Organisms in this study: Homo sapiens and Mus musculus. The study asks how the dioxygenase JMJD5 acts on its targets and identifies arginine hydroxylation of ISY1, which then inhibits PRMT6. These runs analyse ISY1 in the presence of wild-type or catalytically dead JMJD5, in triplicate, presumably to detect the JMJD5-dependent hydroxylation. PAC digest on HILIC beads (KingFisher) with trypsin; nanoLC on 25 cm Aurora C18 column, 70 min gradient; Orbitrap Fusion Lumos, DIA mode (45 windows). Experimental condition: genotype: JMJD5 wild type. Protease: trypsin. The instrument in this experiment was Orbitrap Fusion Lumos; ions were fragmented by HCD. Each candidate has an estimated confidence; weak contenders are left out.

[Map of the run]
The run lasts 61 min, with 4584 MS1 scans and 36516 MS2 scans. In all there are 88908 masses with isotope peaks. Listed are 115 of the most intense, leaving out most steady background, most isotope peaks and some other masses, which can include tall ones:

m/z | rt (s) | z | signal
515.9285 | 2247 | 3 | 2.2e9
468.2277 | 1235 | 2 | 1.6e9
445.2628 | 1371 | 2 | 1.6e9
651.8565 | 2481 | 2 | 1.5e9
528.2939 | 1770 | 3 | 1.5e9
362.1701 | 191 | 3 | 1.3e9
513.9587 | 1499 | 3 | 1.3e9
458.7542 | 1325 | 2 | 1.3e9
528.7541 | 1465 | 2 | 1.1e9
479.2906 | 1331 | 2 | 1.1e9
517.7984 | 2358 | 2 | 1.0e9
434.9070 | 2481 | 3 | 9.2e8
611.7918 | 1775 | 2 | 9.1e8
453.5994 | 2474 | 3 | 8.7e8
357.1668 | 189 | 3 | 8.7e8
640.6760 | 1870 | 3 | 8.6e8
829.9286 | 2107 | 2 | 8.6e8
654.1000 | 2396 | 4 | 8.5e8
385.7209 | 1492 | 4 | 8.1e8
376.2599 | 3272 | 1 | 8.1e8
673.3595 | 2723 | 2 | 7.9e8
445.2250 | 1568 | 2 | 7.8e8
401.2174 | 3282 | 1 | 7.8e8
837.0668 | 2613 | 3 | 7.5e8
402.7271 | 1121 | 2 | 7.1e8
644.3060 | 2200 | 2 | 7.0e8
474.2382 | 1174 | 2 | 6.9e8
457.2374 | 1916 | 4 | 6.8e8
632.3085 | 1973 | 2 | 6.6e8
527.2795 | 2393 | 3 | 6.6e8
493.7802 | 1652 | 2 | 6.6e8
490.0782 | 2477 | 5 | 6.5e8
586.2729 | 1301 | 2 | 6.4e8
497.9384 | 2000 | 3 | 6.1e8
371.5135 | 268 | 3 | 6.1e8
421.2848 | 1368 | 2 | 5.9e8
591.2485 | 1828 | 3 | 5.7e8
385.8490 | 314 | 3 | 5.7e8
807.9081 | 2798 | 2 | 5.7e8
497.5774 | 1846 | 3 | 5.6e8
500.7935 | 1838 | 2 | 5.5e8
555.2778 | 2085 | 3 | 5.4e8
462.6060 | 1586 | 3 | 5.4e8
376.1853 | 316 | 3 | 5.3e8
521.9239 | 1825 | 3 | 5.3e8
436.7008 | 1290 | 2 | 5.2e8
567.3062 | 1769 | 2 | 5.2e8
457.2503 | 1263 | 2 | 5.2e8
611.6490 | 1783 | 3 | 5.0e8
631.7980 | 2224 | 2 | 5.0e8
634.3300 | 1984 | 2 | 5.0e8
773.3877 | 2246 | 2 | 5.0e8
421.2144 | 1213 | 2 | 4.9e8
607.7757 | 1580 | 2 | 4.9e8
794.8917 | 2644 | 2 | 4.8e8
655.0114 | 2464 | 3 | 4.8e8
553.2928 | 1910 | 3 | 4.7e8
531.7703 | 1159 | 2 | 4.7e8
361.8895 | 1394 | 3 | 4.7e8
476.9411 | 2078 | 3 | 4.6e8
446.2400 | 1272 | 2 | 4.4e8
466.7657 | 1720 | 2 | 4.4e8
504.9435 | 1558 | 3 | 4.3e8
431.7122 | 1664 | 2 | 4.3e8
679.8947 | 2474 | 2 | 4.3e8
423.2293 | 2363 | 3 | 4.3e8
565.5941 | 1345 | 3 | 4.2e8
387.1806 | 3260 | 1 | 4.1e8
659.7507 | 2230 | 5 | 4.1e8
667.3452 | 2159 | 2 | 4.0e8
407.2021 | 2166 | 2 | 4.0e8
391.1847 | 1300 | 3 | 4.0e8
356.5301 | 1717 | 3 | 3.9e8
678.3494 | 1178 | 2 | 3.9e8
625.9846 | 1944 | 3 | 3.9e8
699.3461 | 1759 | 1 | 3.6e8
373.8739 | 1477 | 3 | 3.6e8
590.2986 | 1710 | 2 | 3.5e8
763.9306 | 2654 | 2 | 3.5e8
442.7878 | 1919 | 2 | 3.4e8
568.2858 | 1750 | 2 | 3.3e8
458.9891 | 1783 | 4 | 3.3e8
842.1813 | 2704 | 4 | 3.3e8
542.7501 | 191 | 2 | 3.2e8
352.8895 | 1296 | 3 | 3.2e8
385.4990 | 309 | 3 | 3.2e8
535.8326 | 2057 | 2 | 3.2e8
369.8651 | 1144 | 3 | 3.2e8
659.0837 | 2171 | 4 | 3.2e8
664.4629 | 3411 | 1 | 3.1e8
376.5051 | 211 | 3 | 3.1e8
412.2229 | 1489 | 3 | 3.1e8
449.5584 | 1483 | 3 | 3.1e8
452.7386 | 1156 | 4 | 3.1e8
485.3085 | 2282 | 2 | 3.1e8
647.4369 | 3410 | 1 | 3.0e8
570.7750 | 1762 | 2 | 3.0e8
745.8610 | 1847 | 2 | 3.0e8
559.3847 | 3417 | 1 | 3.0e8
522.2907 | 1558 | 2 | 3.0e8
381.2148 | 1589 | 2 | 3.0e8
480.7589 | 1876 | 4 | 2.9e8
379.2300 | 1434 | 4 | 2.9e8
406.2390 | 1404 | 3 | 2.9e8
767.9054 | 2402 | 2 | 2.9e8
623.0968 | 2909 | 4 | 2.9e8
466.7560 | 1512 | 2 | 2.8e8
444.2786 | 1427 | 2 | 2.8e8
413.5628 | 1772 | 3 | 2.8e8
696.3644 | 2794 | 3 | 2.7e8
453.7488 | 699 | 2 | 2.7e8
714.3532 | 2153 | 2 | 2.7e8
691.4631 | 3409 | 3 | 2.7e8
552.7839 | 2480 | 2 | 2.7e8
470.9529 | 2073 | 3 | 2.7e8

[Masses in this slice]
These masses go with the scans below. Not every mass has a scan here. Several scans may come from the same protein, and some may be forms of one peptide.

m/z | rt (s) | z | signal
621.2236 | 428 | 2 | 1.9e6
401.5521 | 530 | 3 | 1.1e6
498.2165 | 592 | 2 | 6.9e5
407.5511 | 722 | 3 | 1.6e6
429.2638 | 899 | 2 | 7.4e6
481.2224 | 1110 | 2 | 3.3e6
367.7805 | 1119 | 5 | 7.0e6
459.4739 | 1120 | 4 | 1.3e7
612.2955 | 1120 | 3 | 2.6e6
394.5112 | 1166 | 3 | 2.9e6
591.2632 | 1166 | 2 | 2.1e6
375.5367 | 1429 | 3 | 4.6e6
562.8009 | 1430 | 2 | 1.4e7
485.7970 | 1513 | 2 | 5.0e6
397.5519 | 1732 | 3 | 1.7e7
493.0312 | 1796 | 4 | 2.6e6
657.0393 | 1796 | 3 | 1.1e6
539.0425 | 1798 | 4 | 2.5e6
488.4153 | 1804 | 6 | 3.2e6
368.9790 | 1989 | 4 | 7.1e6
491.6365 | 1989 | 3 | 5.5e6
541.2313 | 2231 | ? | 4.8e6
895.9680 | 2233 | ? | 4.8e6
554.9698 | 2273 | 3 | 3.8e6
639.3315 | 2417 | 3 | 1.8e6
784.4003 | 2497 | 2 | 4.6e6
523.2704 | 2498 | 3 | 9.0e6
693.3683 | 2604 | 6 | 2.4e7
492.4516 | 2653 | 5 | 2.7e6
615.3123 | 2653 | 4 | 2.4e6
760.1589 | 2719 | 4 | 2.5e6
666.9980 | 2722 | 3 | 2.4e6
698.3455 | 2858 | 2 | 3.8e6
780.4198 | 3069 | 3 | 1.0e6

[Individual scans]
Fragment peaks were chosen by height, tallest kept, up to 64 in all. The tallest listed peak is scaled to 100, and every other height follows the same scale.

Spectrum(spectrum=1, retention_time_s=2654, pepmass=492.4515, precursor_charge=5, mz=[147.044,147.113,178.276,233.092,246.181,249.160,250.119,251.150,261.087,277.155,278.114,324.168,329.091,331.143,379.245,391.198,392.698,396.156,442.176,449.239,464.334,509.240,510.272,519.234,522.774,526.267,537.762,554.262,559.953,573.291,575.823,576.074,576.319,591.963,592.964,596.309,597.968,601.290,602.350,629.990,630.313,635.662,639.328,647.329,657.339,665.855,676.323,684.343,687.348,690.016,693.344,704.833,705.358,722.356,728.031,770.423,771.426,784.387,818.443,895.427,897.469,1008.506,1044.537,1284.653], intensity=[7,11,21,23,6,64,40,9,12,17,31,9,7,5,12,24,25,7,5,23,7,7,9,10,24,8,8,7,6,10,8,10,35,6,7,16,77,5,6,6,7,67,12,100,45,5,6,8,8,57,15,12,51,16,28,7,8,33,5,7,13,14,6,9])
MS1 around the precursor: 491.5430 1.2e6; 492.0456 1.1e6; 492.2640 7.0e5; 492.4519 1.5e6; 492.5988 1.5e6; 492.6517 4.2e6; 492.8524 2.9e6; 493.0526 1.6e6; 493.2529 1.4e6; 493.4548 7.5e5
Fragment matches: 147.113 = y_1, 249.160 = a_2, 250.119 = int. YN-CO, 251.150 = int. LH, 277.155 = b_2, 278.114 = int. YN, 324.168 = y_5^2, 331.143 = int. IGC(+57.02), 391.198 = b_3, 392.698 = y_6^2, 449.239 = y_7^2, 522.774 = y_8^2, 526.267 = a_4, 554.262 = b_4, 559.953 = y_13^3, 596.309 = y_9^2, 597.968 = y_14^3, 635.662 = y_15^3, 647.329 = y_5, 676.323 = y_10^2, 690.016 = y_16^3, 704.833 = y_11^2, 728.031 = y_17^3, 784.387 = y_6, 897.469 = y_7, 1044.537 = y_8
Proposed sequence: IYNYLNRIGC(+57.02)FFLHPRC(+57.02)SK [0.99]
Protein: E3 SUMO-protein ligase ZNF451 (ZNF451, Q9Y4E5)

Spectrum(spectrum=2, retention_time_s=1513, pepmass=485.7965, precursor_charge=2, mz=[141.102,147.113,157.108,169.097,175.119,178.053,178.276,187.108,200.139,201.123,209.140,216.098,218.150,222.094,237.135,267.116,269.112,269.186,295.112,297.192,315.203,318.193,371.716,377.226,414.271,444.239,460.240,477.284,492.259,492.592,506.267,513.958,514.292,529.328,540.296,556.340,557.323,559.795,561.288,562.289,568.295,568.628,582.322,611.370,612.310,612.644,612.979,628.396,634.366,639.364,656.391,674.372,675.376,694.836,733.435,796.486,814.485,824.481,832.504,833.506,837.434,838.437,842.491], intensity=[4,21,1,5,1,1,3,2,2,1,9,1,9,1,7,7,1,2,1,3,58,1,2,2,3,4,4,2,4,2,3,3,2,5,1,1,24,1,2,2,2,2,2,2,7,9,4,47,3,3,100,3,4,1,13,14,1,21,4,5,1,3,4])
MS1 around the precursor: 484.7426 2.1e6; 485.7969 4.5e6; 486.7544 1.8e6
Fragment matches: 141.102 = int. PA-CO, 147.113 = y_1, 169.097 = int. PA, 200.139 = y_2-H2O, 201.123 = y_2-NH3, 218.150 = y_2, 297.192 = y_3-H2O, 315.203 = y_3, 377.226 = b_7^2, 414.271 = y_4, 444.239 = b_4, 477.284 = parent-NH3^2, 529.328 = a_5, 540.296 = b_5-NH3, 557.323 = b_5, 628.396 = a_6, 639.364 = b_6-NH3, 656.391 = b_6, 796.486 = a_8, 814.485 = y_8, 824.481 = b_8
Proposed sequence: RVMGLVPAK [0.99]
Protein: Fatty acid synthase (FASN, P49327)

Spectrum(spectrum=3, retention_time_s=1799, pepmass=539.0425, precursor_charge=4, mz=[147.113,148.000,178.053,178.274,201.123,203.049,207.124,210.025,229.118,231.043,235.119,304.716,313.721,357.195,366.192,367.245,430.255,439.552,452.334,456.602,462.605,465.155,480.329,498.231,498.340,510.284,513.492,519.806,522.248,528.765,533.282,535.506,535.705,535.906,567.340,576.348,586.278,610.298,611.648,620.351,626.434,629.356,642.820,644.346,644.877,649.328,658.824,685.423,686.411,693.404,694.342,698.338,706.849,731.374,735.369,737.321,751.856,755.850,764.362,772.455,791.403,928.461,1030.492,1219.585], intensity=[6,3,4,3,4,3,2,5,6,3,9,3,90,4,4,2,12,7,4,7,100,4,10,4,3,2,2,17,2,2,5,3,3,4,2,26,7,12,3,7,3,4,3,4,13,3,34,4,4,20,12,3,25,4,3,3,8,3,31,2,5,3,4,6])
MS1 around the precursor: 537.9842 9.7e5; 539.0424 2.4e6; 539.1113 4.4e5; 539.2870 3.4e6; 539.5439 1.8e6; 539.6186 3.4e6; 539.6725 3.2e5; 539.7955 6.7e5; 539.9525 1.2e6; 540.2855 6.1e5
Fragment matches: 147.113 = y_1, 313.721 = y_5^2, 367.245 = int. PRL, 480.329 = int. PRLL, 498.231 = b_4, 510.284 = y_17^4, 522.248 = b_9^2, 586.278 = b_10^2, 626.434 = y_5, 642.820 = b_11^2, 698.338 = b_12-NH3^2, 706.849 = b_12^2, 755.850 = b_13-NH3^2, 764.362 = b_13^2, 791.403 = b_7, 928.461 = b_8
Proposed sequence: DPERPPVHDQLQDPRLLK [0.99]
Protein: Probable helicase senataxin (SETX, Q7Z333)

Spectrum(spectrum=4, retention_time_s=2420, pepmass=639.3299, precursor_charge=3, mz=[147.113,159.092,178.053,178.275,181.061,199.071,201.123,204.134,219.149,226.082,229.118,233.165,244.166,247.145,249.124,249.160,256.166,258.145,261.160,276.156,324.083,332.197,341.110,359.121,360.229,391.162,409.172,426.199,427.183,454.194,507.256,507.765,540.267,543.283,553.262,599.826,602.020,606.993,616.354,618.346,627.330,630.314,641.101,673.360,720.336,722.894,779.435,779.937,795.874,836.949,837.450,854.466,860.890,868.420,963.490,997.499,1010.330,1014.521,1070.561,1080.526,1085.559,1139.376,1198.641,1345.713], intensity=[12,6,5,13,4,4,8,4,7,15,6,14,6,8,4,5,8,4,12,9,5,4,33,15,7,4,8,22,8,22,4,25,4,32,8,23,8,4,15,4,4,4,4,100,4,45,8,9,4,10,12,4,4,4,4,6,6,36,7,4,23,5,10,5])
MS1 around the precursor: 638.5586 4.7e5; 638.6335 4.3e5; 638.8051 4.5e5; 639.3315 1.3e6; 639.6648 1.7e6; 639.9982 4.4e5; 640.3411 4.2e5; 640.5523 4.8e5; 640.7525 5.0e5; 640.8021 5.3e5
Fragment matches: 147.113 = y_1, 201.123 = int. DL-CO, 219.149 = int. VF-CO, 226.082 = b_2-H2O, 229.118 = int. DL, 233.165 = int. FL-CO, 247.145 = int. VF, 258.145 = y_2-H2O, 261.160 = int. FL, 276.156 = y_2, 332.197 = int. FLA, 341.110 = b_3-H2O, 359.121 = b_3, 360.229 = int. LVF, 454.194 = b_4-H2O, 507.765 = y_8^2, 543.283 = y_9^2, 553.262 = b_5-H2O, 599.826 = y_10^2, 673.360 = y_11^2, 722.894 = y_12^2, 779.435 = y_13^2, 779.937 = y_13^2 iso1, 836.949 = y_14^2, 837.450 = y_14^2 iso1, 997.499 = y_8-NH3, 1014.521 = y_8, 1085.559 = y_9, 1198.641 = y_10, 1345.713 = y_11
Proposed sequence: ENDLVFLAPERINEEK [0.99]
Protein: Probable helicase senataxin (SETX, Q7Z333)

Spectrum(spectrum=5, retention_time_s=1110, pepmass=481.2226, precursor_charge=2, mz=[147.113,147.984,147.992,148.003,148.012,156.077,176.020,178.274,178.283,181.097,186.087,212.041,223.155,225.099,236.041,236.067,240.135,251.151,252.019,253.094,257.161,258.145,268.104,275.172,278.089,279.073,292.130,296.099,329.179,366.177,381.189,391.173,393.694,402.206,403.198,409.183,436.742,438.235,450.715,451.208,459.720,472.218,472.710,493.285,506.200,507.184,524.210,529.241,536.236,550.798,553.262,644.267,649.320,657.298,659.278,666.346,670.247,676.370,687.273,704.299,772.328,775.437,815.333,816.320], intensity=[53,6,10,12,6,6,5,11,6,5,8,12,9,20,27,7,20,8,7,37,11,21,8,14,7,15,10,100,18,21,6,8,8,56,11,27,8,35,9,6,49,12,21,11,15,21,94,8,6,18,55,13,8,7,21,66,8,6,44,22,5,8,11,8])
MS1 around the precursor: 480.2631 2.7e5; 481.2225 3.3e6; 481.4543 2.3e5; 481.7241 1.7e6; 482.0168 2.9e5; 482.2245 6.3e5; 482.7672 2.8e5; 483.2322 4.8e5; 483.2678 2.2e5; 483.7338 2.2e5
Fragment matches: 147.113 = y_1, 223.155 = int. HI-CO, 251.151 = int. HI, 257.161 = y_2-H2O, 258.145 = y_2-NH3, 268.104 = a_2, 275.172 = y_2, 278.089 = b_2-H2O, 292.130 = int. YQ, 296.099 = b_2, 366.177 = int. HID, 381.189 = a_3, 391.173 = b_3-H2O, 393.694 = y_6-NH3^2, 402.206 = y_6^2, 409.183 = b_3, 438.235 = y_3, 472.218 = parent-H2O^2, 472.710 = parent-NH3^2, 506.200 = b_4-H2O, 524.210 = b_4, 529.241 = int. HIDY, 536.236 = y_4-NH3, 553.262 = y_4, 649.320 = y_5-NH3, 659.278 = a_5, 666.346 = y_5, 687.273 = b_5, 815.333 = b_6
Proposed sequence: (+43.01)-DHIDYQK [0.90]
Protein: E3 SUMO-protein ligase ZNF451 (ZNF451, Q9Y4E5)

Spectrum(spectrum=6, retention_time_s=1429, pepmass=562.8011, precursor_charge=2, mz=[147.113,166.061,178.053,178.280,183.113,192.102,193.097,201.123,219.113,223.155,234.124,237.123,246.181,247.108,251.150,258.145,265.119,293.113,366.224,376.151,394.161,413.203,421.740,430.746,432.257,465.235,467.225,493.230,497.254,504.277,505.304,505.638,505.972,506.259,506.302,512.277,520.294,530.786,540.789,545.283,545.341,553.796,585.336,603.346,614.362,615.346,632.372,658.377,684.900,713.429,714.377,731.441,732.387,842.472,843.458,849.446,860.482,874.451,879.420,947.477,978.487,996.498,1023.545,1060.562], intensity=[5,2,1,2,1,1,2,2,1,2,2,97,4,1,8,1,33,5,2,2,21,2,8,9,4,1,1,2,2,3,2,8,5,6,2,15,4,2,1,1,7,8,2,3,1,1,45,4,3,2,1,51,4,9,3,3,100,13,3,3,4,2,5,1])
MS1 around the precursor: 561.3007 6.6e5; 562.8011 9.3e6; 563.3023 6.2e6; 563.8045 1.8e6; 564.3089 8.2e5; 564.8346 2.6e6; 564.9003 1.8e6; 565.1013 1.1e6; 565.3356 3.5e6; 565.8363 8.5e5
Fragment matches: 147.113 = y_1, 183.113 = int. SL-H2O, 201.123 = int. SL, 237.123 = a_2, 247.108 = b_2-H2O, 258.145 = y_2-H2O, 265.119 = b_2, 293.113 = int. YE, 366.224 = y_6^2, 376.151 = b_3-H2O, 394.161 = b_3, 421.740 = y_7-H2O^2, 430.746 = y_7^2, 432.257 = y_3, 465.235 = a_4, 493.230 = b_4, 512.277 = y_8^2, 545.341 = y_4, 553.796 = parent-H2O^2, 614.362 = y_5-H2O, 615.346 = y_5-NH3, 632.372 = y_5, 713.429 = y_6-H2O, 731.441 = y_6, 842.472 = y_7-H2O, 843.458 = y_7-NH3, 849.446 = b_7, 860.482 = y_7, 978.487 = b_8, 1023.545 = y_8
Proposed sequence: TYEVSLREK [0.99]
Protein: DNA damage-binding protein 1 (DDB1, Q16531)

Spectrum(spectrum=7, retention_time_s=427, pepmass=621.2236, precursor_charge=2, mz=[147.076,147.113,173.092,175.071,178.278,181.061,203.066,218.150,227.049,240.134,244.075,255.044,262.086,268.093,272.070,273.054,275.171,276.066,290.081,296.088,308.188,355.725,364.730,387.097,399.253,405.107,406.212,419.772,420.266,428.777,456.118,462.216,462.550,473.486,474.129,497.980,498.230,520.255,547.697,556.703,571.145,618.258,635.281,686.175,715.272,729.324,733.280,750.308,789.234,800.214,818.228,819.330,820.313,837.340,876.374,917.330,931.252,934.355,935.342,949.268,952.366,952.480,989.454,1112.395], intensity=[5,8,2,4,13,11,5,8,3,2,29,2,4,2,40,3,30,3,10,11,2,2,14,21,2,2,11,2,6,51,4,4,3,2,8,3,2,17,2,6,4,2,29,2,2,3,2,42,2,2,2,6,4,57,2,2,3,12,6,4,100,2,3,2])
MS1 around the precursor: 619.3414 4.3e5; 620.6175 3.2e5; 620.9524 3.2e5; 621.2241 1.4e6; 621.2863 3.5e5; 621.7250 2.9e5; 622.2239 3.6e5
Fragment matches: 147.113 = y_1, 175.071 = int. DS-CO, 203.066 = int. DS, 218.150 = y_2, 262.086 = a_2, 272.070 = b_2-H2O, 275.171 = y_3, 276.066 = int. C(+57.02)D, 290.081 = b_2, 387.097 = b_3-H2O, 405.107 = b_3, 406.212 = y_4, 474.129 = b_4-H2O, 520.255 = y_5, 547.697 = y_10-H2O^2, 556.703 = y_10^2, 618.258 = y_6-NH3, 635.281 = y_6, 733.280 = y_7-NH3, 750.308 = y_7, 818.228 = b_7-H2O, 819.330 = y_8-H2O, 820.313 = y_8-NH3, 837.340 = y_8, 934.355 = y_9-H2O, 935.342 = y_9-NH3, 949.268 = b_8-H2O, 952.366 = y_9, 1112.395 = y_10
Proposed sequence: EC(+57.02)DSDDNMGAK [0.99]
Protein: E3 SUMO-protein ligase ZNF451 (ZNF451, Q9Y4E5)

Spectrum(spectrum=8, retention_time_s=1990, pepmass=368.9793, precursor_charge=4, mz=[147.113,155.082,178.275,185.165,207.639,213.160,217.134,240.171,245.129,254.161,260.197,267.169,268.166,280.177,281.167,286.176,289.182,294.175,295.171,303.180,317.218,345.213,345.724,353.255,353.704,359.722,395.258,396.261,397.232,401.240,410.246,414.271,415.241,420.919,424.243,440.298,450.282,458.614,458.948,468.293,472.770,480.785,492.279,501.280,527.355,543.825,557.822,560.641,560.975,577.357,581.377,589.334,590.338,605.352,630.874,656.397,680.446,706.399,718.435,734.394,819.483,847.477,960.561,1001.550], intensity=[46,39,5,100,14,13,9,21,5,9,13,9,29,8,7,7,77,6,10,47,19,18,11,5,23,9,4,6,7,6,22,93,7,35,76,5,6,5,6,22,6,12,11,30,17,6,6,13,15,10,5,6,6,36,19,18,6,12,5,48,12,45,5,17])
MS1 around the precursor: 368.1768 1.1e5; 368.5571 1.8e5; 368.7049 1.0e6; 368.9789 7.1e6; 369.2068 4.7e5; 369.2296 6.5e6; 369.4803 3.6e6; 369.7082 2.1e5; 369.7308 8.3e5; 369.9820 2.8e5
Fragment matches: 147.113 = y_1, 185.165 = a_2, 207.639 = y_4^2, 213.160 = b_2, 260.197 = y_2, 268.166 = int. LPG, 317.218 = y_3, 396.261 = y_4-H2O, 397.232 = y_7^2, 414.271 = y_4, 420.919 = y_11^3, 458.614 = y_12^3, 458.948 = y_12^3 iso1, 468.293 = int. PRLT, 527.355 = y_5, 605.352 = int. PRLTH, 630.874 = y_11^2, 656.397 = y_6, 680.446 = b_6, 734.394 = int. PRLTHE
Proposed sequence: VIPRLTHELPGIK [0.99]
Protein: Deoxynucleotidyltransferase terminal-interacting protein 1 (DNTTIP1, Q9H147)

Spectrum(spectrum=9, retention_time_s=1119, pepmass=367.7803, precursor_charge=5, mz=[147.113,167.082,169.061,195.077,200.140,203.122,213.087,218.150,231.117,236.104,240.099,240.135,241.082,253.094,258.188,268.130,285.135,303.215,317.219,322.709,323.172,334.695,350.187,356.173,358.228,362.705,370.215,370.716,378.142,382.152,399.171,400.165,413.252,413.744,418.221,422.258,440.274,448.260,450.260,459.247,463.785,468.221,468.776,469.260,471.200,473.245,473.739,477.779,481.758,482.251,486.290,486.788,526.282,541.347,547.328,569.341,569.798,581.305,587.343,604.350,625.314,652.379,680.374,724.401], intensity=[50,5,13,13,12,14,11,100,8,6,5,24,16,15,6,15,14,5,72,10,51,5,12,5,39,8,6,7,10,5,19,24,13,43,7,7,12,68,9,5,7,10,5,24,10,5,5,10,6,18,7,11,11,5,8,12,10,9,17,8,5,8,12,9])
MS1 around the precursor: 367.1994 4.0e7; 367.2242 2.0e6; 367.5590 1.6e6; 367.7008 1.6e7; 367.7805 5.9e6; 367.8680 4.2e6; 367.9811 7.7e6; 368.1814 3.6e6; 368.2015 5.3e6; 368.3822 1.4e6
Fragment matches: 147.113 = y_1, 236.104 = b_4^2, 303.215 = y_2, 356.173 = b_3, 362.705 = y_5^2, 418.221 = y_6-NH3^2, 440.274 = y_3, 471.200 = b_4, 482.251 = y_7-NH3^2, 526.282 = y_8^2, 569.798 = y_9^2, 587.343 = y_4, 625.314 = y_10-H2O^2, 724.401 = y_5
Proposed sequence: AFHDPESAQQHFHRK [0.99]
Protein: E3 SUMO-protein ligase ZNF451 (ZNF451, Q9Y4E5)
Likely also present: EGVMVAK [z=2] - 218.150 = y_2, 317.219 = y_3, 448.260 = y_4, 547.328 = y_5, 604.350 = y_6

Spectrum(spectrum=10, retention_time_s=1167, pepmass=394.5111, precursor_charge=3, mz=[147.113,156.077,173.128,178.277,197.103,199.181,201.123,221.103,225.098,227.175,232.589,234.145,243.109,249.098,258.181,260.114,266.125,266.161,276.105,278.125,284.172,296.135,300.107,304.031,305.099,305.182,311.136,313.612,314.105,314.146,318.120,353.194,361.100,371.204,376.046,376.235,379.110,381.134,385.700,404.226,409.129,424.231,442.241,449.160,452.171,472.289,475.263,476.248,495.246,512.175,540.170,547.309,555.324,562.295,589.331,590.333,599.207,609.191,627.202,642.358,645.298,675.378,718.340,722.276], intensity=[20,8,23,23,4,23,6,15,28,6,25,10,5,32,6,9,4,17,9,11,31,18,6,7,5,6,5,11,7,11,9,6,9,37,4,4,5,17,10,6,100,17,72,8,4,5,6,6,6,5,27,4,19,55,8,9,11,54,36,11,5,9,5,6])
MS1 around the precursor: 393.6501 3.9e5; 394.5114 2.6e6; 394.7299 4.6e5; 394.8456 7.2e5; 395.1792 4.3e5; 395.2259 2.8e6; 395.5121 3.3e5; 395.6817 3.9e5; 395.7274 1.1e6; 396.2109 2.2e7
Fragment matches: 147.113 = y_1, 173.128 = int. SL-CO, 197.103 = int. SH-CO, 201.123 = int. SL, 221.103 = a_2, 225.098 = int. SH, 249.098 = b_2, 266.161 = y_2-H2O, 278.125 = int. ASH-H2O, 284.172 = y_2, 296.135 = int. ASH, 305.099 = b_5-H2O^2, 314.105 = b_5^2, 353.194 = y_3-H2O, 361.100 = int. C(+57.02)MS-H2O, 371.204 = y_3, 379.110 = int. C(+57.02)MS, 381.134 = a_3, 409.129 = b_3, 424.231 = y_4-H2O, 442.241 = y_4, 512.175 = a_4, 540.170 = b_4, 555.324 = y_5, 599.207 = a_5, 609.191 = b_5-H2O, 627.202 = b_5, 642.358 = y_6, 722.276 = b_6-H2O
Proposed sequence: (-17.03)-QHC(+57.02)MSLASHK [0.99]
Protein: E3 SUMO-protein ligase ZNF451 (ZNF451, Q9Y4E5)

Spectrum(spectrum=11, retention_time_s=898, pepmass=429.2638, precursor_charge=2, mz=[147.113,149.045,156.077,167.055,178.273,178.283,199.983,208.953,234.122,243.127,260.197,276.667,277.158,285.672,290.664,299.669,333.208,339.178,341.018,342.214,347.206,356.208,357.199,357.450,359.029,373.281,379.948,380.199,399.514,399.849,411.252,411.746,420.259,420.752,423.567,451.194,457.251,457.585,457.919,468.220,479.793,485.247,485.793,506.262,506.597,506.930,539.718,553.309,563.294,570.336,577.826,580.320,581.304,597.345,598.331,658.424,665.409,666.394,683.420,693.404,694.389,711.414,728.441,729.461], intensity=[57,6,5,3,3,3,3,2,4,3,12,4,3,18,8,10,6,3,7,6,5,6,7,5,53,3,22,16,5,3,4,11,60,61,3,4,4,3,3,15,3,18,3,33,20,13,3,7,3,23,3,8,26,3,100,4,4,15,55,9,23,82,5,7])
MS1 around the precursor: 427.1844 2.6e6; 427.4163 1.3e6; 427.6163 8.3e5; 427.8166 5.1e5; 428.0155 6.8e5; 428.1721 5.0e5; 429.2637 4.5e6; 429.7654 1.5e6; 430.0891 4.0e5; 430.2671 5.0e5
Fragment matches: 147.113 = y_1, 234.122 = b_4-H2O^2, 243.127 = b_4^2, 260.197 = y_2, 290.664 = b_5-H2O^2, 299.669 = b_5^2, 339.178 = b_3-NH3, 347.206 = b_6-H2O^2, 356.208 = b_3, 373.281 = y_3, 420.259 = parent-H2O^2, 420.752 = parent-NH3^2, 457.251 = a_4, 468.220 = b_4-NH3, 485.247 = b_4, 570.336 = a_5, 580.320 = b_5-H2O, 581.304 = b_5-NH3, 598.331 = b_5, 658.424 = y_5, 683.420 = a_6, 693.404 = b_6-H2O, 694.389 = b_6-NH3, 711.414 = b_6, 729.461 = y_6
Proposed sequence: QARELIK [0.99]
Protein: Probable ATP-dependent RNA helicase DDX17 (DDX17, Q92841)

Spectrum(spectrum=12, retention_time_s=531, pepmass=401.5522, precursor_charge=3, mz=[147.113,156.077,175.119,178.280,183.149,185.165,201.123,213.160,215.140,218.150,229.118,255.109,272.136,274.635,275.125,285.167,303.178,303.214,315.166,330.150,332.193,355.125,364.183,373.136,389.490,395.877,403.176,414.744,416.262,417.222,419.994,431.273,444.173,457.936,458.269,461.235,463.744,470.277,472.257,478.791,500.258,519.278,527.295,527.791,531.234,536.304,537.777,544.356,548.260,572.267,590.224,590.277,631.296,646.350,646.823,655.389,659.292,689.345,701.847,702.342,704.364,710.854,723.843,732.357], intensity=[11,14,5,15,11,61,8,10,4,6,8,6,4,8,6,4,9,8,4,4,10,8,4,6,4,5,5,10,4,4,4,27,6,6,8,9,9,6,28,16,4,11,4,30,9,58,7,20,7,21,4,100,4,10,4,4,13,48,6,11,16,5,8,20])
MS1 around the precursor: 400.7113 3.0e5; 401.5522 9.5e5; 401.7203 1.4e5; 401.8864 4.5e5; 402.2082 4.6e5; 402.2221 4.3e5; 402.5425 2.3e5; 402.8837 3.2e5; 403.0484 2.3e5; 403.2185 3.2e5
Fragment matches: 147.113 = y_1, 303.214 = y_2, 330.150 = b_5^2, 395.877 = parent-NH3^3, 403.176 = b_3, 431.273 = y_3, 470.277 = y_7-NH3^2, 478.791 = y_7^2, 527.295 = y_8-H2O^2, 527.791 = y_8-NH3^2, 531.234 = b_4, 536.304 = y_8^2, 544.356 = y_4, 631.296 = a_5, 655.389 = y_5-NH3, 659.292 = b_5
Proposed sequence: MDRQQLQRK [0.99]
Protein: Centrosomal P4.1-associated protein (CPAP, Q9HC77)

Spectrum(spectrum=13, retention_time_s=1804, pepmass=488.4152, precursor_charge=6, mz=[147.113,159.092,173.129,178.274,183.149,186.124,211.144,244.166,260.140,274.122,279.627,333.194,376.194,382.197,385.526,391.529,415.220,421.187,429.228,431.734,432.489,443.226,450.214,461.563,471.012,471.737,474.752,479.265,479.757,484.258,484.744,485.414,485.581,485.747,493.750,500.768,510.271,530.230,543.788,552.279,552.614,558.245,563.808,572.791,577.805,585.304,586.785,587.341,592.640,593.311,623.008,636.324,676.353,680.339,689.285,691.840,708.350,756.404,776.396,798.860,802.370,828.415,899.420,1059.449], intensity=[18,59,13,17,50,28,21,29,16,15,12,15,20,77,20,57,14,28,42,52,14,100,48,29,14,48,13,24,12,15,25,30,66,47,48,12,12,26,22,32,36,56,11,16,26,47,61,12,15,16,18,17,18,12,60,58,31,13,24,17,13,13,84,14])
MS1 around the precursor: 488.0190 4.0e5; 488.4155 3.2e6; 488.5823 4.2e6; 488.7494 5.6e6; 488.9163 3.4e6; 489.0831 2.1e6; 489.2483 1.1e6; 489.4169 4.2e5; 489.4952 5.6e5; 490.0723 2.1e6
Fragment matches: 147.113 = y_1, 159.092 = immonium W, 183.149 = int. PI-CO, 186.124 = int. GK, 211.144 = int. PI, 274.122 = int. LC(+57.02), 279.627 = y_4^2, 391.529 = b_10^3, 421.187 = y_3, 443.226 = b_8^2, 450.214 = y_7^2, 461.563 = y_11^3, 484.258 = int. PILC(+57.02), 484.744 = b_9-H2O^2, 485.414 = parent-H2O^6, 485.581 = parent-NH3^6, 485.747 = parent-NH3^6 iso1, 493.750 = b_9^2, 530.230 = y_8^2, 552.279 = y_14^3, 552.614 = y_14^3 iso1, 558.245 = y_4, 586.785 = b_10^2, 623.008 = b_17^3, 636.324 = b_11^2, 676.353 = b_18^3, 689.285 = y_5, 691.840 = y_11^2, 708.350 = b_13^2, 802.370 = y_6, 899.420 = y_7, 1059.449 = y_8
Proposed sequence: SSFRRGGHTWVSGKPILC(+57.02)PIMHC(+57.02)NK [0.99]
Protein: E3 SUMO-protein ligase ZNF451 (ZNF451, Q9Y4E5)

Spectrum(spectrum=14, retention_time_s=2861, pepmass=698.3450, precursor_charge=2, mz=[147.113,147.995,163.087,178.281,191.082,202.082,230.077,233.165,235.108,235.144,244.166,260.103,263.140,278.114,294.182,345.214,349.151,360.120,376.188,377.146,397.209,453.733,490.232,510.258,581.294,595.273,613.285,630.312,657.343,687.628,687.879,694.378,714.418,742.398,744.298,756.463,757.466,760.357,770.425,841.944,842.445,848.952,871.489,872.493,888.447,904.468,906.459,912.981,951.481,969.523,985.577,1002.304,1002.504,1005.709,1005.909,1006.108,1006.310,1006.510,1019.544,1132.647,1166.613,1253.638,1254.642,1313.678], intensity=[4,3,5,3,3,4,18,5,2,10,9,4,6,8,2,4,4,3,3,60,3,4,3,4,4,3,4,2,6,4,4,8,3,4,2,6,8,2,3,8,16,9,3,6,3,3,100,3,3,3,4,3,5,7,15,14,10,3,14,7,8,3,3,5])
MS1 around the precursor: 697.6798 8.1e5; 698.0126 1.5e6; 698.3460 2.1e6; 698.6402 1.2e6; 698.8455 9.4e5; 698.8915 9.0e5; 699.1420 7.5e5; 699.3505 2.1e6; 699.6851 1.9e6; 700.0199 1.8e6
Fragment matches: 147.113 = y_1, 202.082 = a_2, 230.077 = b_2, 294.182 = y_2, 349.151 = a_3, 360.120 = b_3-NH3, 376.188 = int. DFI, 377.146 = b_3, 397.209 = int. PDLA, 453.733 = y_8^2, 490.232 = b_4, 510.258 = y_4, 581.294 = y_5, 613.285 = int. PDLASE, 694.378 = y_6, 888.447 = y_8-H2O, 906.459 = y_8, 1019.544 = y_9, 1166.613 = y_10
Proposed sequence: NDFIPDLASEFK [0.99]
Protein: Centrosomal P4.1-associated protein (CPAP, Q9HC77)

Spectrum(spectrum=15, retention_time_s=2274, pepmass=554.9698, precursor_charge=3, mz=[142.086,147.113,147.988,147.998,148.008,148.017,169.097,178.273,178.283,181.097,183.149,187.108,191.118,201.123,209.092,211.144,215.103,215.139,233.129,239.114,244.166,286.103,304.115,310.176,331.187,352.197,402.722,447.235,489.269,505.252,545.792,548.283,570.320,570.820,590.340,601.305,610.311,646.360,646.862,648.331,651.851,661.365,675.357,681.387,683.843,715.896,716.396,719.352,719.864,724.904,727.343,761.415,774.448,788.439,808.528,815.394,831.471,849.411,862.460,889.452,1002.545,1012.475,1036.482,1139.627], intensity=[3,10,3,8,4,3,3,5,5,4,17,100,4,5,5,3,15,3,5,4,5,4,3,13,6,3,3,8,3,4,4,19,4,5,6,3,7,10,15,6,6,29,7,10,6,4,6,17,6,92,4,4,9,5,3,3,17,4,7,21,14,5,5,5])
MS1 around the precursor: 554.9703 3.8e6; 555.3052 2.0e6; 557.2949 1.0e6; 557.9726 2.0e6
Fragment matches: 147.113 = y_1, 187.108 = a_2, 215.103 = b_2, 215.139 = int. IT, 239.114 = int. TH, 310.176 = y_2, 331.187 = y_5^2, 352.197 = int. ITH, 447.235 = y_3, 505.252 = int. SFRN, 548.283 = y_4, 661.365 = y_5, 681.387 = y_11^2, 715.896 = y_12-H2O^2, 716.396 = y_12-NH3^2, 719.352 = b_6, 724.904 = y_12^2, 774.448 = y_6, 831.471 = y_7, 889.452 = b_8, 1002.545 = b_9
Proposed sequence: DVSFRNIGIITHYK [0.99]
Protein: Probable helicase senataxin (SETX, Q7Z333)

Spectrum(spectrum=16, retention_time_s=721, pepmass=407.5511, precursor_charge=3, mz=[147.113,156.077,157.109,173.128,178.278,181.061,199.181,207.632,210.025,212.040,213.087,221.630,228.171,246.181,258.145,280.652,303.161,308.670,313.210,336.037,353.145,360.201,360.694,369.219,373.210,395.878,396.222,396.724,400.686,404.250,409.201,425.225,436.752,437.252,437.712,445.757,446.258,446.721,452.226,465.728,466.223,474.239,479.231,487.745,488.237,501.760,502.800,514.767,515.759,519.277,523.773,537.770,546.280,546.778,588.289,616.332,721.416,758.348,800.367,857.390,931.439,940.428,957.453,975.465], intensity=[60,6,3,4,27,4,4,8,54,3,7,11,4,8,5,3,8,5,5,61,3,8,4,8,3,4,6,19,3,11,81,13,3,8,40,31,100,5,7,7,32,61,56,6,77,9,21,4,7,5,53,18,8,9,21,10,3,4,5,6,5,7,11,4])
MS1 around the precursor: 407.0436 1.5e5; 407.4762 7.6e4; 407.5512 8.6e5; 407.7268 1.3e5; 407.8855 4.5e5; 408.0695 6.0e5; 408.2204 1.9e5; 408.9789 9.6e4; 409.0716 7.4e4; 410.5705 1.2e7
Fragment matches: 147.113 = y_1, 157.109 = b_2^2, 213.087 = int. PD, 221.630 = b_3^2, 228.171 = y_2-H2O, 246.181 = y_2, 258.145 = int. GTV, 303.161 = b_4^2, 308.670 = y_6^2, 313.210 = b_2, 400.686 = b_6-NH3^2, 404.250 = y_4, 409.201 = b_6^2, 425.225 = b_3-NH3, 437.712 = b_7^2, 479.231 = b_8-H2O^2, 488.237 = b_8^2, 519.277 = y_5, 523.773 = y_9-H2O^2, 537.770 = b_9^2, 588.289 = b_4-NH3, 616.332 = y_6, 800.367 = b_6-NH3, 857.390 = b_7-NH3, 957.453 = b_8-H2O, 975.465 = b_8
Proposed sequence: RREYPDGTVK [0.99]
Protein: Centrosomal P4.1-associated protein (CPAP, Q9HC77)

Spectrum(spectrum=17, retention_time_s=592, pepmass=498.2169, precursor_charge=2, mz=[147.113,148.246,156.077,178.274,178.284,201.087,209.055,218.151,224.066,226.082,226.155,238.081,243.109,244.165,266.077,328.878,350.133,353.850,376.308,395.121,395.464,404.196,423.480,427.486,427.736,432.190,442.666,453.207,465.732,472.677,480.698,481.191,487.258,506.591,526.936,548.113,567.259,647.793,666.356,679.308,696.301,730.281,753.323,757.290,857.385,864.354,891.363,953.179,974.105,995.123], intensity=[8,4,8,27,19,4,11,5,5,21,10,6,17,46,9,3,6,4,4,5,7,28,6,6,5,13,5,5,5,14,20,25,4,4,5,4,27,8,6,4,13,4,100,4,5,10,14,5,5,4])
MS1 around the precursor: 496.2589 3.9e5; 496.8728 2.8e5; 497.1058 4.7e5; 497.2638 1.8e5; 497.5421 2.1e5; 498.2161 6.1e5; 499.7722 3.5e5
Fragment matches: 147.113 = y_1, 226.082 = b_2-NH3, 226.155 = y_2-H2O, 243.109 = b_2, 244.165 = y_2, 350.133 = int. GEY, 404.196 = y_3, 432.190 = y_7-H2O^2, 567.259 = y_4, 696.301 = y_5, 753.323 = y_6, 864.354 = y_7-NH3
Proposed sequence: NQGEYC(+57.02)PK [0.99]
Protein: Probable helicase senataxin (SETX, Q7Z333)

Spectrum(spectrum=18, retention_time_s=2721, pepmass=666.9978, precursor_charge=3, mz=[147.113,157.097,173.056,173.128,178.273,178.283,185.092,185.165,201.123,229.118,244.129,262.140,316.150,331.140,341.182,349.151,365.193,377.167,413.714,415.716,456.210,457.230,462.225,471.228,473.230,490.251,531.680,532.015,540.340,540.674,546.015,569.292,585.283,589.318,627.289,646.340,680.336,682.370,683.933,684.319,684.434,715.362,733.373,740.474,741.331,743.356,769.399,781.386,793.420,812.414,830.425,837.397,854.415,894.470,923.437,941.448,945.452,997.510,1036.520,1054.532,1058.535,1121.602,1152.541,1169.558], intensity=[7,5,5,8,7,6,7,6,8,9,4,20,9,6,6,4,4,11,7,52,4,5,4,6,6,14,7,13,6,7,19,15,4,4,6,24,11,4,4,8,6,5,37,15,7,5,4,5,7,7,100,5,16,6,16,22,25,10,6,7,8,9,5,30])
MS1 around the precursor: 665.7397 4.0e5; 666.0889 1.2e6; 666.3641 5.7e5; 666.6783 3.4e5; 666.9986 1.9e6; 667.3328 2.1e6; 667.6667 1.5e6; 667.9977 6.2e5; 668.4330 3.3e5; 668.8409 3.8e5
Fragment matches: 147.113 = y_1, 157.097 = int. GV, 173.056 = b_2, 173.128 = int. LS-CO, 185.092 = int. PS, 201.123 = int. LS, 229.118 = int. LD, 244.129 = y_2-H2O, 262.140 = y_2, 316.150 = int. SLD, 341.182 = int. PSGV, 365.193 = int. IHN, 377.167 = y_3, 415.716 = y_8^2, 462.225 = b_9-H2O^2, 471.228 = b_9^2, 473.230 = y_9^2, 490.251 = y_4, 569.292 = int. PSGVLD, 585.283 = b_11^2, 589.318 = y_5, 627.289 = b_6, 646.340 = y_6, 715.362 = y_7-H2O, 733.373 = y_7, 741.331 = b_7, 812.414 = y_8-H2O, 830.425 = y_8, 837.397 = b_8-NH3, 854.415 = b_8, 923.437 = b_9-H2O, 941.448 = b_9, 945.452 = y_9, 1036.520 = b_10-H2O, 1054.532 = b_10, 1058.535 = y_10, 1152.541 = b_11-NH3, 1169.558 = b_11
Proposed sequence: GDGFIHNLSLDPSGVLDDK [0.99]
Protein: Probable helicase senataxin (SETX, Q7Z333)

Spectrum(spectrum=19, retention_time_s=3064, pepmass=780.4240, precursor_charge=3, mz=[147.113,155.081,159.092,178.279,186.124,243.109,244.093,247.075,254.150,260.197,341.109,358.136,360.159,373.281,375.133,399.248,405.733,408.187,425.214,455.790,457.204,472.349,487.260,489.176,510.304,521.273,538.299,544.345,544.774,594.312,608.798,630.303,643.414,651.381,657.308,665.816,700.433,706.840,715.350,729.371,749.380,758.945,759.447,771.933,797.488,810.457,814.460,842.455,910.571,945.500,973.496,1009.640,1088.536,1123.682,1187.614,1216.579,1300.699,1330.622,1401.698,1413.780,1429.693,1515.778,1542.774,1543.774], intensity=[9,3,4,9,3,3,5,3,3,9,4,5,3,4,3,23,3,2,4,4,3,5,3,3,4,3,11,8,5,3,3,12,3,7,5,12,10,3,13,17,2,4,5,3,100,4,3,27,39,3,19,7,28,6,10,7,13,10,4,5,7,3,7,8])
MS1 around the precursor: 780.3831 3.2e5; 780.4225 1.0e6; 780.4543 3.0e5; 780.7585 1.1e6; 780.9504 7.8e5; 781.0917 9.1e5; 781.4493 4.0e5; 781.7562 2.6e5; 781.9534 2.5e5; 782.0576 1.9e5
Fragment matches: 147.113 = y_1, 155.081 = int. PG, 243.109 = int. QN, 244.093 = int. DQ, 247.075 = int. MD, 254.150 = int. PGV, 260.197 = y_2, 358.136 = int. DQN, 360.159 = int. LMD, 373.281 = y_3, 375.133 = int. MDQ, 399.248 = y_8^2, 425.214 = int. PGVGN, 455.790 = y_9^2, 457.204 = int. DQNV, 489.176 = int. MDQN, 538.299 = int. PGVGNI, 544.345 = y_5, 608.798 = b_11^2, 630.303 = b_6, 643.414 = y_6, 657.308 = b_12-NH3^2, 665.816 = b_12^2, 700.433 = y_7, 706.840 = b_13-NH3^2, 715.350 = b_13^2, 729.371 = b_7, 797.488 = y_8, 814.460 = a_8, 842.455 = b_8, 910.571 = y_9, 945.500 = a_9, 973.496 = b_9, 1009.640 = y_10, 1123.682 = y_11, 1216.579 = b_11, 1330.622 = b_12, 1401.698 = a_13, 1429.693 = b_13, 1542.774 = b_14, 1543.774 = b_14 iso1
Proposed sequence: GRMLGDVLMDQNVLPGVGNIIK [0.99]
Protein: Endonuclease 8-like 3 (NEIL3, Q8TAT5)

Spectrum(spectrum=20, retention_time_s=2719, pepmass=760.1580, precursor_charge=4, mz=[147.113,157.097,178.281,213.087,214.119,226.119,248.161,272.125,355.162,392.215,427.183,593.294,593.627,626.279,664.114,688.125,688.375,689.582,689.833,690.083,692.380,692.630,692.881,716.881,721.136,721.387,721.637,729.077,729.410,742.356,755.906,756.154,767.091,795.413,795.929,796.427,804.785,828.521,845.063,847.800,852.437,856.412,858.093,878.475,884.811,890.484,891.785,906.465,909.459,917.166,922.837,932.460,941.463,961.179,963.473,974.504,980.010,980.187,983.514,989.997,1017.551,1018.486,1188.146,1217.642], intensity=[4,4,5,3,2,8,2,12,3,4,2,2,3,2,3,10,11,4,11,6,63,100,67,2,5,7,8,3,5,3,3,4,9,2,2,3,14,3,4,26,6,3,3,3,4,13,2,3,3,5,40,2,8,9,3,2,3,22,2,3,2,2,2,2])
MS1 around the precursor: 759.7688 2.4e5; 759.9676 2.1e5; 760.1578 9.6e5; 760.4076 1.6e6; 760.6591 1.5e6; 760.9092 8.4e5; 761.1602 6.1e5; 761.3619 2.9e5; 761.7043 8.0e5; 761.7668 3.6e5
Fragment matches: 147.113 = y_1, 157.097 = b_2, 248.161 = y_2, 272.125 = b_3, 355.162 = int. PQE, 392.215 = y_4, 626.279 = b_6, 692.380 = y_25^4, 692.630 = y_25^4 iso1, 692.881 = y_25^4 iso2, 721.136 = y_26^4, 721.387 = y_26^4 iso1, 721.637 = y_26^4 iso2, 729.077 = y_20^3, 729.410 = y_20^3 iso1, 755.906 = parent-NH3^4, 756.154 = parent-NH3^4 iso1, 767.091 = y_21^3, 804.785 = y_22^3, 828.521 = y_8, 847.800 = y_23^3, 890.484 = y_24^3, 922.837 = y_25^3, 961.179 = y_26^3, 980.187 = y_27^3
Proposed sequence: VGDPQELNGITRALC(+57.02)ATRQEPLLIGSTK [0.90]
Protein: Fatty acid synthase (FASN, P49327)

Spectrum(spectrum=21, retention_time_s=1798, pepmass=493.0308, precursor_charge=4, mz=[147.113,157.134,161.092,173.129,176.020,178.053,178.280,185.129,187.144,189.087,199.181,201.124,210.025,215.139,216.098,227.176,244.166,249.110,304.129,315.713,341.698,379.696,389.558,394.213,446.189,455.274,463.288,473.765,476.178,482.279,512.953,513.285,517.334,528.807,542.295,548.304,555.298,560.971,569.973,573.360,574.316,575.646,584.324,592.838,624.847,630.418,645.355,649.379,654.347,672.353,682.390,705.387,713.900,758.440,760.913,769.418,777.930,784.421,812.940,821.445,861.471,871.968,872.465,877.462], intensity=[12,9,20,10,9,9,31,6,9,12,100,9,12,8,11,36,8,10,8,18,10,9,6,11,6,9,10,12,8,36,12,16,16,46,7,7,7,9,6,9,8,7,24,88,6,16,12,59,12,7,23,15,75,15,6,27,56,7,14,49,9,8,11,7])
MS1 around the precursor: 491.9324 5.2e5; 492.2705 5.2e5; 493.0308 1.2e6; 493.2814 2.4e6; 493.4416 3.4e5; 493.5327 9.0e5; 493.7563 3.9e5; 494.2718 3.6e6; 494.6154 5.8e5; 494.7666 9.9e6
Fragment matches: 147.113 = y_1, 161.092 = int. TS-CO, 187.144 = int. LT-CO, 189.087 = int. TS, 199.181 = a_2, 215.139 = int. LT, 216.098 = int. SQ, 227.176 = b_2, 244.166 = y_2, 446.189 = int. TSQE, 463.288 = y_7^2, 528.807 = y_8^2, 584.324 = y_9-NH3^2, 592.838 = y_9^2, 649.379 = y_10^2, 654.347 = b_6-H2O, 672.353 = b_6, 705.387 = y_11-NH3^2, 713.900 = y_11^2, 769.418 = y_12-NH3^2, 777.930 = y_12^2, 812.940 = y_13-NH3^2, 821.445 = y_13^2, 871.968 = y_14^2, 872.465 = y_14^2 iso1
Proposed sequence: LLTSQELQMQRQIRPK [0.99]
Protein: Probable helicase senataxin (SETX, Q7Z333)

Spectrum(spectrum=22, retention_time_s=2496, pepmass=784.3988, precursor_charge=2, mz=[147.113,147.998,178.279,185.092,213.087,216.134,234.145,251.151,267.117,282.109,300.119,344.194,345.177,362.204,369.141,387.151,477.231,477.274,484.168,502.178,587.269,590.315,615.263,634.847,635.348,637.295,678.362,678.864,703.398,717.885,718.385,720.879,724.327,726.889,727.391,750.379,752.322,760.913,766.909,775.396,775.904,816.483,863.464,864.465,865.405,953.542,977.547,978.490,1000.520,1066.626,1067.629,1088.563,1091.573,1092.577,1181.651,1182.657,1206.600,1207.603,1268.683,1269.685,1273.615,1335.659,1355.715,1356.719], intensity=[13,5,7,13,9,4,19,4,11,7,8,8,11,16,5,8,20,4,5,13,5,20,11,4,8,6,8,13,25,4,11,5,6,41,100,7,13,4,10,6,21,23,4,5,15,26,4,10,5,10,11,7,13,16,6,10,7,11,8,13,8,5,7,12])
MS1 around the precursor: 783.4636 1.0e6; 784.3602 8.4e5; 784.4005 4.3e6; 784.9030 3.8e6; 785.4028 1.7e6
Fragment matches: 147.113 = y_1, 185.092 = a_2, 213.087 = b_2, 216.134 = y_2-H2O, 234.145 = y_2, 251.151 = int. LH, 282.109 = b_3-H2O, 300.119 = b_3, 344.194 = y_3-H2O, 345.177 = y_3-NH3, 362.204 = y_3, 369.141 = b_4-H2O, 387.151 = b_4, 477.231 = y_4, 477.274 = y_8^2, 484.168 = b_5-H2O, 502.178 = b_5, 587.269 = a_6, 590.315 = y_5, 615.263 = b_6, 634.847 = y_11^2, 637.295 = int. PSSDLH, 678.362 = y_12^2, 678.864 = y_12^2 iso1, 703.398 = y_6, 717.885 = y_13-H2O^2, 724.327 = a_7, 726.889 = y_13^2, 752.322 = b_7, 775.396 = parent-H2O^2, 816.483 = y_7, 865.405 = b_8, 953.542 = y_8, 978.490 = b_9, 1066.626 = y_9, 1067.629 = y_9 iso1, 1091.573 = b_10, 1092.577 = b_10 iso1, 1181.651 = y_10, 1206.600 = b_11, 1207.603 = b_11 iso1, 1268.683 = y_11, 1355.715 = y_12
Proposed sequence: DPSSDLHLLLDQSK [0.99]
Protein: E3 SUMO-protein ligase ZNF451 (ZNF451, Q9Y4E5)

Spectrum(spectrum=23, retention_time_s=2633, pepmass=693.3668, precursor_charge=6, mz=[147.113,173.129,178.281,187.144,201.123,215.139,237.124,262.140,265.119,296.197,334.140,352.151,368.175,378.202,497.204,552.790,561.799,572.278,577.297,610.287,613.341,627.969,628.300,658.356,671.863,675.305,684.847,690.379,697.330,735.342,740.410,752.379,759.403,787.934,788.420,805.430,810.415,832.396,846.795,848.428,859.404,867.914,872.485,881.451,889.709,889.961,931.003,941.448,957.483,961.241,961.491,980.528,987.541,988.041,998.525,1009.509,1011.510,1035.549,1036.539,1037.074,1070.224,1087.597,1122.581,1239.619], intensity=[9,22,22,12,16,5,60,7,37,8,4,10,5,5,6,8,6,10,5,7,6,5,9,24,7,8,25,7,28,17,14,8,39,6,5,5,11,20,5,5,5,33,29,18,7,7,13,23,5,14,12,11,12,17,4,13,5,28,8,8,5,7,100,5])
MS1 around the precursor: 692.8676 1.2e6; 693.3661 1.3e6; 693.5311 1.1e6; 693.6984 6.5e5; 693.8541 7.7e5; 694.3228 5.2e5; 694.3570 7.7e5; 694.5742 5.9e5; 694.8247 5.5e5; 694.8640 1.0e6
Fragment matches: 147.113 = y_1, 173.129 = a_2, 201.123 = b_2, 296.197 = b_3-H2O, 368.175 = y_6^2, 572.278 = y_5, 627.969 = y_16^3, 628.300 = y_16^3 iso1, 735.342 = y_6, 752.379 = y_13^2, 832.396 = y_14^2, 848.428 = y_7, 859.404 = y_15-NH3^2, 867.914 = y_15^2, 941.448 = y_16^2, 1087.597 = b_20^2
Proposed sequence: VTLGTQPTVLRTFRSLSTTNVFAC(+57.02)SDRPTVIYSSNHK isolated at M+1 [0.90]
Protein: DNA damage-binding protein 1 (DDB1, Q16531)

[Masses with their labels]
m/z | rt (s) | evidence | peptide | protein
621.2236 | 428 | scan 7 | EC(+57.02)DSDDNMGAK | ZNF451
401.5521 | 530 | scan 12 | MDRQQLQRK | CPAP
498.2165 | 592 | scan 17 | NQGEYC(+57.02)PK | SETX
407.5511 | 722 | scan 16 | RREYPDGTVK | CPAP
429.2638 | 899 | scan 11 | QARELIK | DDX17
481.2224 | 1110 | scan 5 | (+43.01)-DHIDYQK | ZNF451
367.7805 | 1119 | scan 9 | AFHDPESAQQHFHRK | ZNF451
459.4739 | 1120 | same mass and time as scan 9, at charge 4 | AFHDPESAQQHFHRK | ZNF451
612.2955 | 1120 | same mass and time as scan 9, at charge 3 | AFHDPESAQQHFHRK | ZNF451
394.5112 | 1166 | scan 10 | (-17.03)-QHC(+57.02)MSLASHK | ZNF451
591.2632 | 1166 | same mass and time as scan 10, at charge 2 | (-17.03)-QHC(+57.02)MSLASHK | ZNF451
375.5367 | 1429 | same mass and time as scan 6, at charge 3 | TYEVSLREK | DDB1
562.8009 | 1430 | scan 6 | TYEVSLREK | DDB1
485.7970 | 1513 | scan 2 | RVMGLVPAK | FASN
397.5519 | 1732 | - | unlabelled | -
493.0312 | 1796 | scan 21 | LLTSQELQMQRQIRPK | SETX
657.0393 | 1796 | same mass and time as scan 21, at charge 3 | LLTSQELQMQRQIRPK | SETX
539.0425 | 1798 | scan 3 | DPERPPVHDQLQDPRLLK | SETX
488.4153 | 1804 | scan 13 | SSFRRGGHTWVSGKPILC(+57.02)PIMHC(+57.02)NK | ZNF451
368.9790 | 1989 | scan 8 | VIPRLTHELPGIK | DNTTIP1
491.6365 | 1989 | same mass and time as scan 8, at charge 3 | VIPRLTHELPGIK | DNTTIP1
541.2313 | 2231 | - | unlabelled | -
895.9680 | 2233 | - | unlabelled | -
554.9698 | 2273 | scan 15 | DVSFRNIGIITHYK | SETX
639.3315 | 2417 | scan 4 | ENDLVFLAPERINEEK | SETX
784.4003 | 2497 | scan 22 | DPSSDLHLLLDQSK | ZNF451
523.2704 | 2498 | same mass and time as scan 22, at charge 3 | DPSSDLHLLLDQSK | ZNF451
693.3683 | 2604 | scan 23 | VTLGTQPTVLRTFRSLSTTNVFAC(+57.02)SDRPTVIYSSNHK isolated at M+1 | DDB1
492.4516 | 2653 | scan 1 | IYNYLNRIGC(+57.02)FFLHPRC(+57.02)SK | ZNF451
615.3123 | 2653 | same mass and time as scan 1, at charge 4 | IYNYLNRIGC(+57.02)FFLHPRC(+57.02)SK | ZNF451
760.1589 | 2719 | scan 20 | VGDPQELNGITRALC(+57.02)ATRQEPLLIGSTK | FASN
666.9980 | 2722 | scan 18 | GDGFIHNLSLDPSGVLDDK | SETX
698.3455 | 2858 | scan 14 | NDFIPDLASEFK | CPAP
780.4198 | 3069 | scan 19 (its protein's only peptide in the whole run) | GRMLGDVLMDQNVLPGVGNIIK | NEIL3 (rests on one peptide)

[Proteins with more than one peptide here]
- Scans 1, 5, 7, 9, 10, 13 and 22: 7 peptides of E3 SUMO-protein ligase ZNF451 (ZNF451, Q9Y4E5). These scans cover residues 69-75, 154-178, 410-423, 623-632, 797-811, 931-949 and 1024-1034 of its 1061 residues.
- Scans 2 and 20: 2 peptides of Fatty acid synthase (FASN, P49327). These scans cover residues 299-326 and 1612-1620 of its 2511 residues.
- Scans 3, 4, 15, 17, 18 and 21: 6 peptides of Probable helicase senataxin (SETX, Q7Z333). These scans cover residues 834-852, 1342-1357, 1560-1567, 1807-1822, 2336-2349 and 2526-2543 of its 2677 residues.
- Scans 6 and 23: 2 peptides of DNA damage-binding protein 1 (DDB1, Q16531). These scans cover residues 192-200 and 629-665 of its 1140 residues.
- Scans 12, 14 and 16: 3 peptides of Centrosomal P4.1-associated protein (CPAP, Q9HC77). These scans cover residues 123-134, 415-423 and 1297-1306 of its 1338 residues.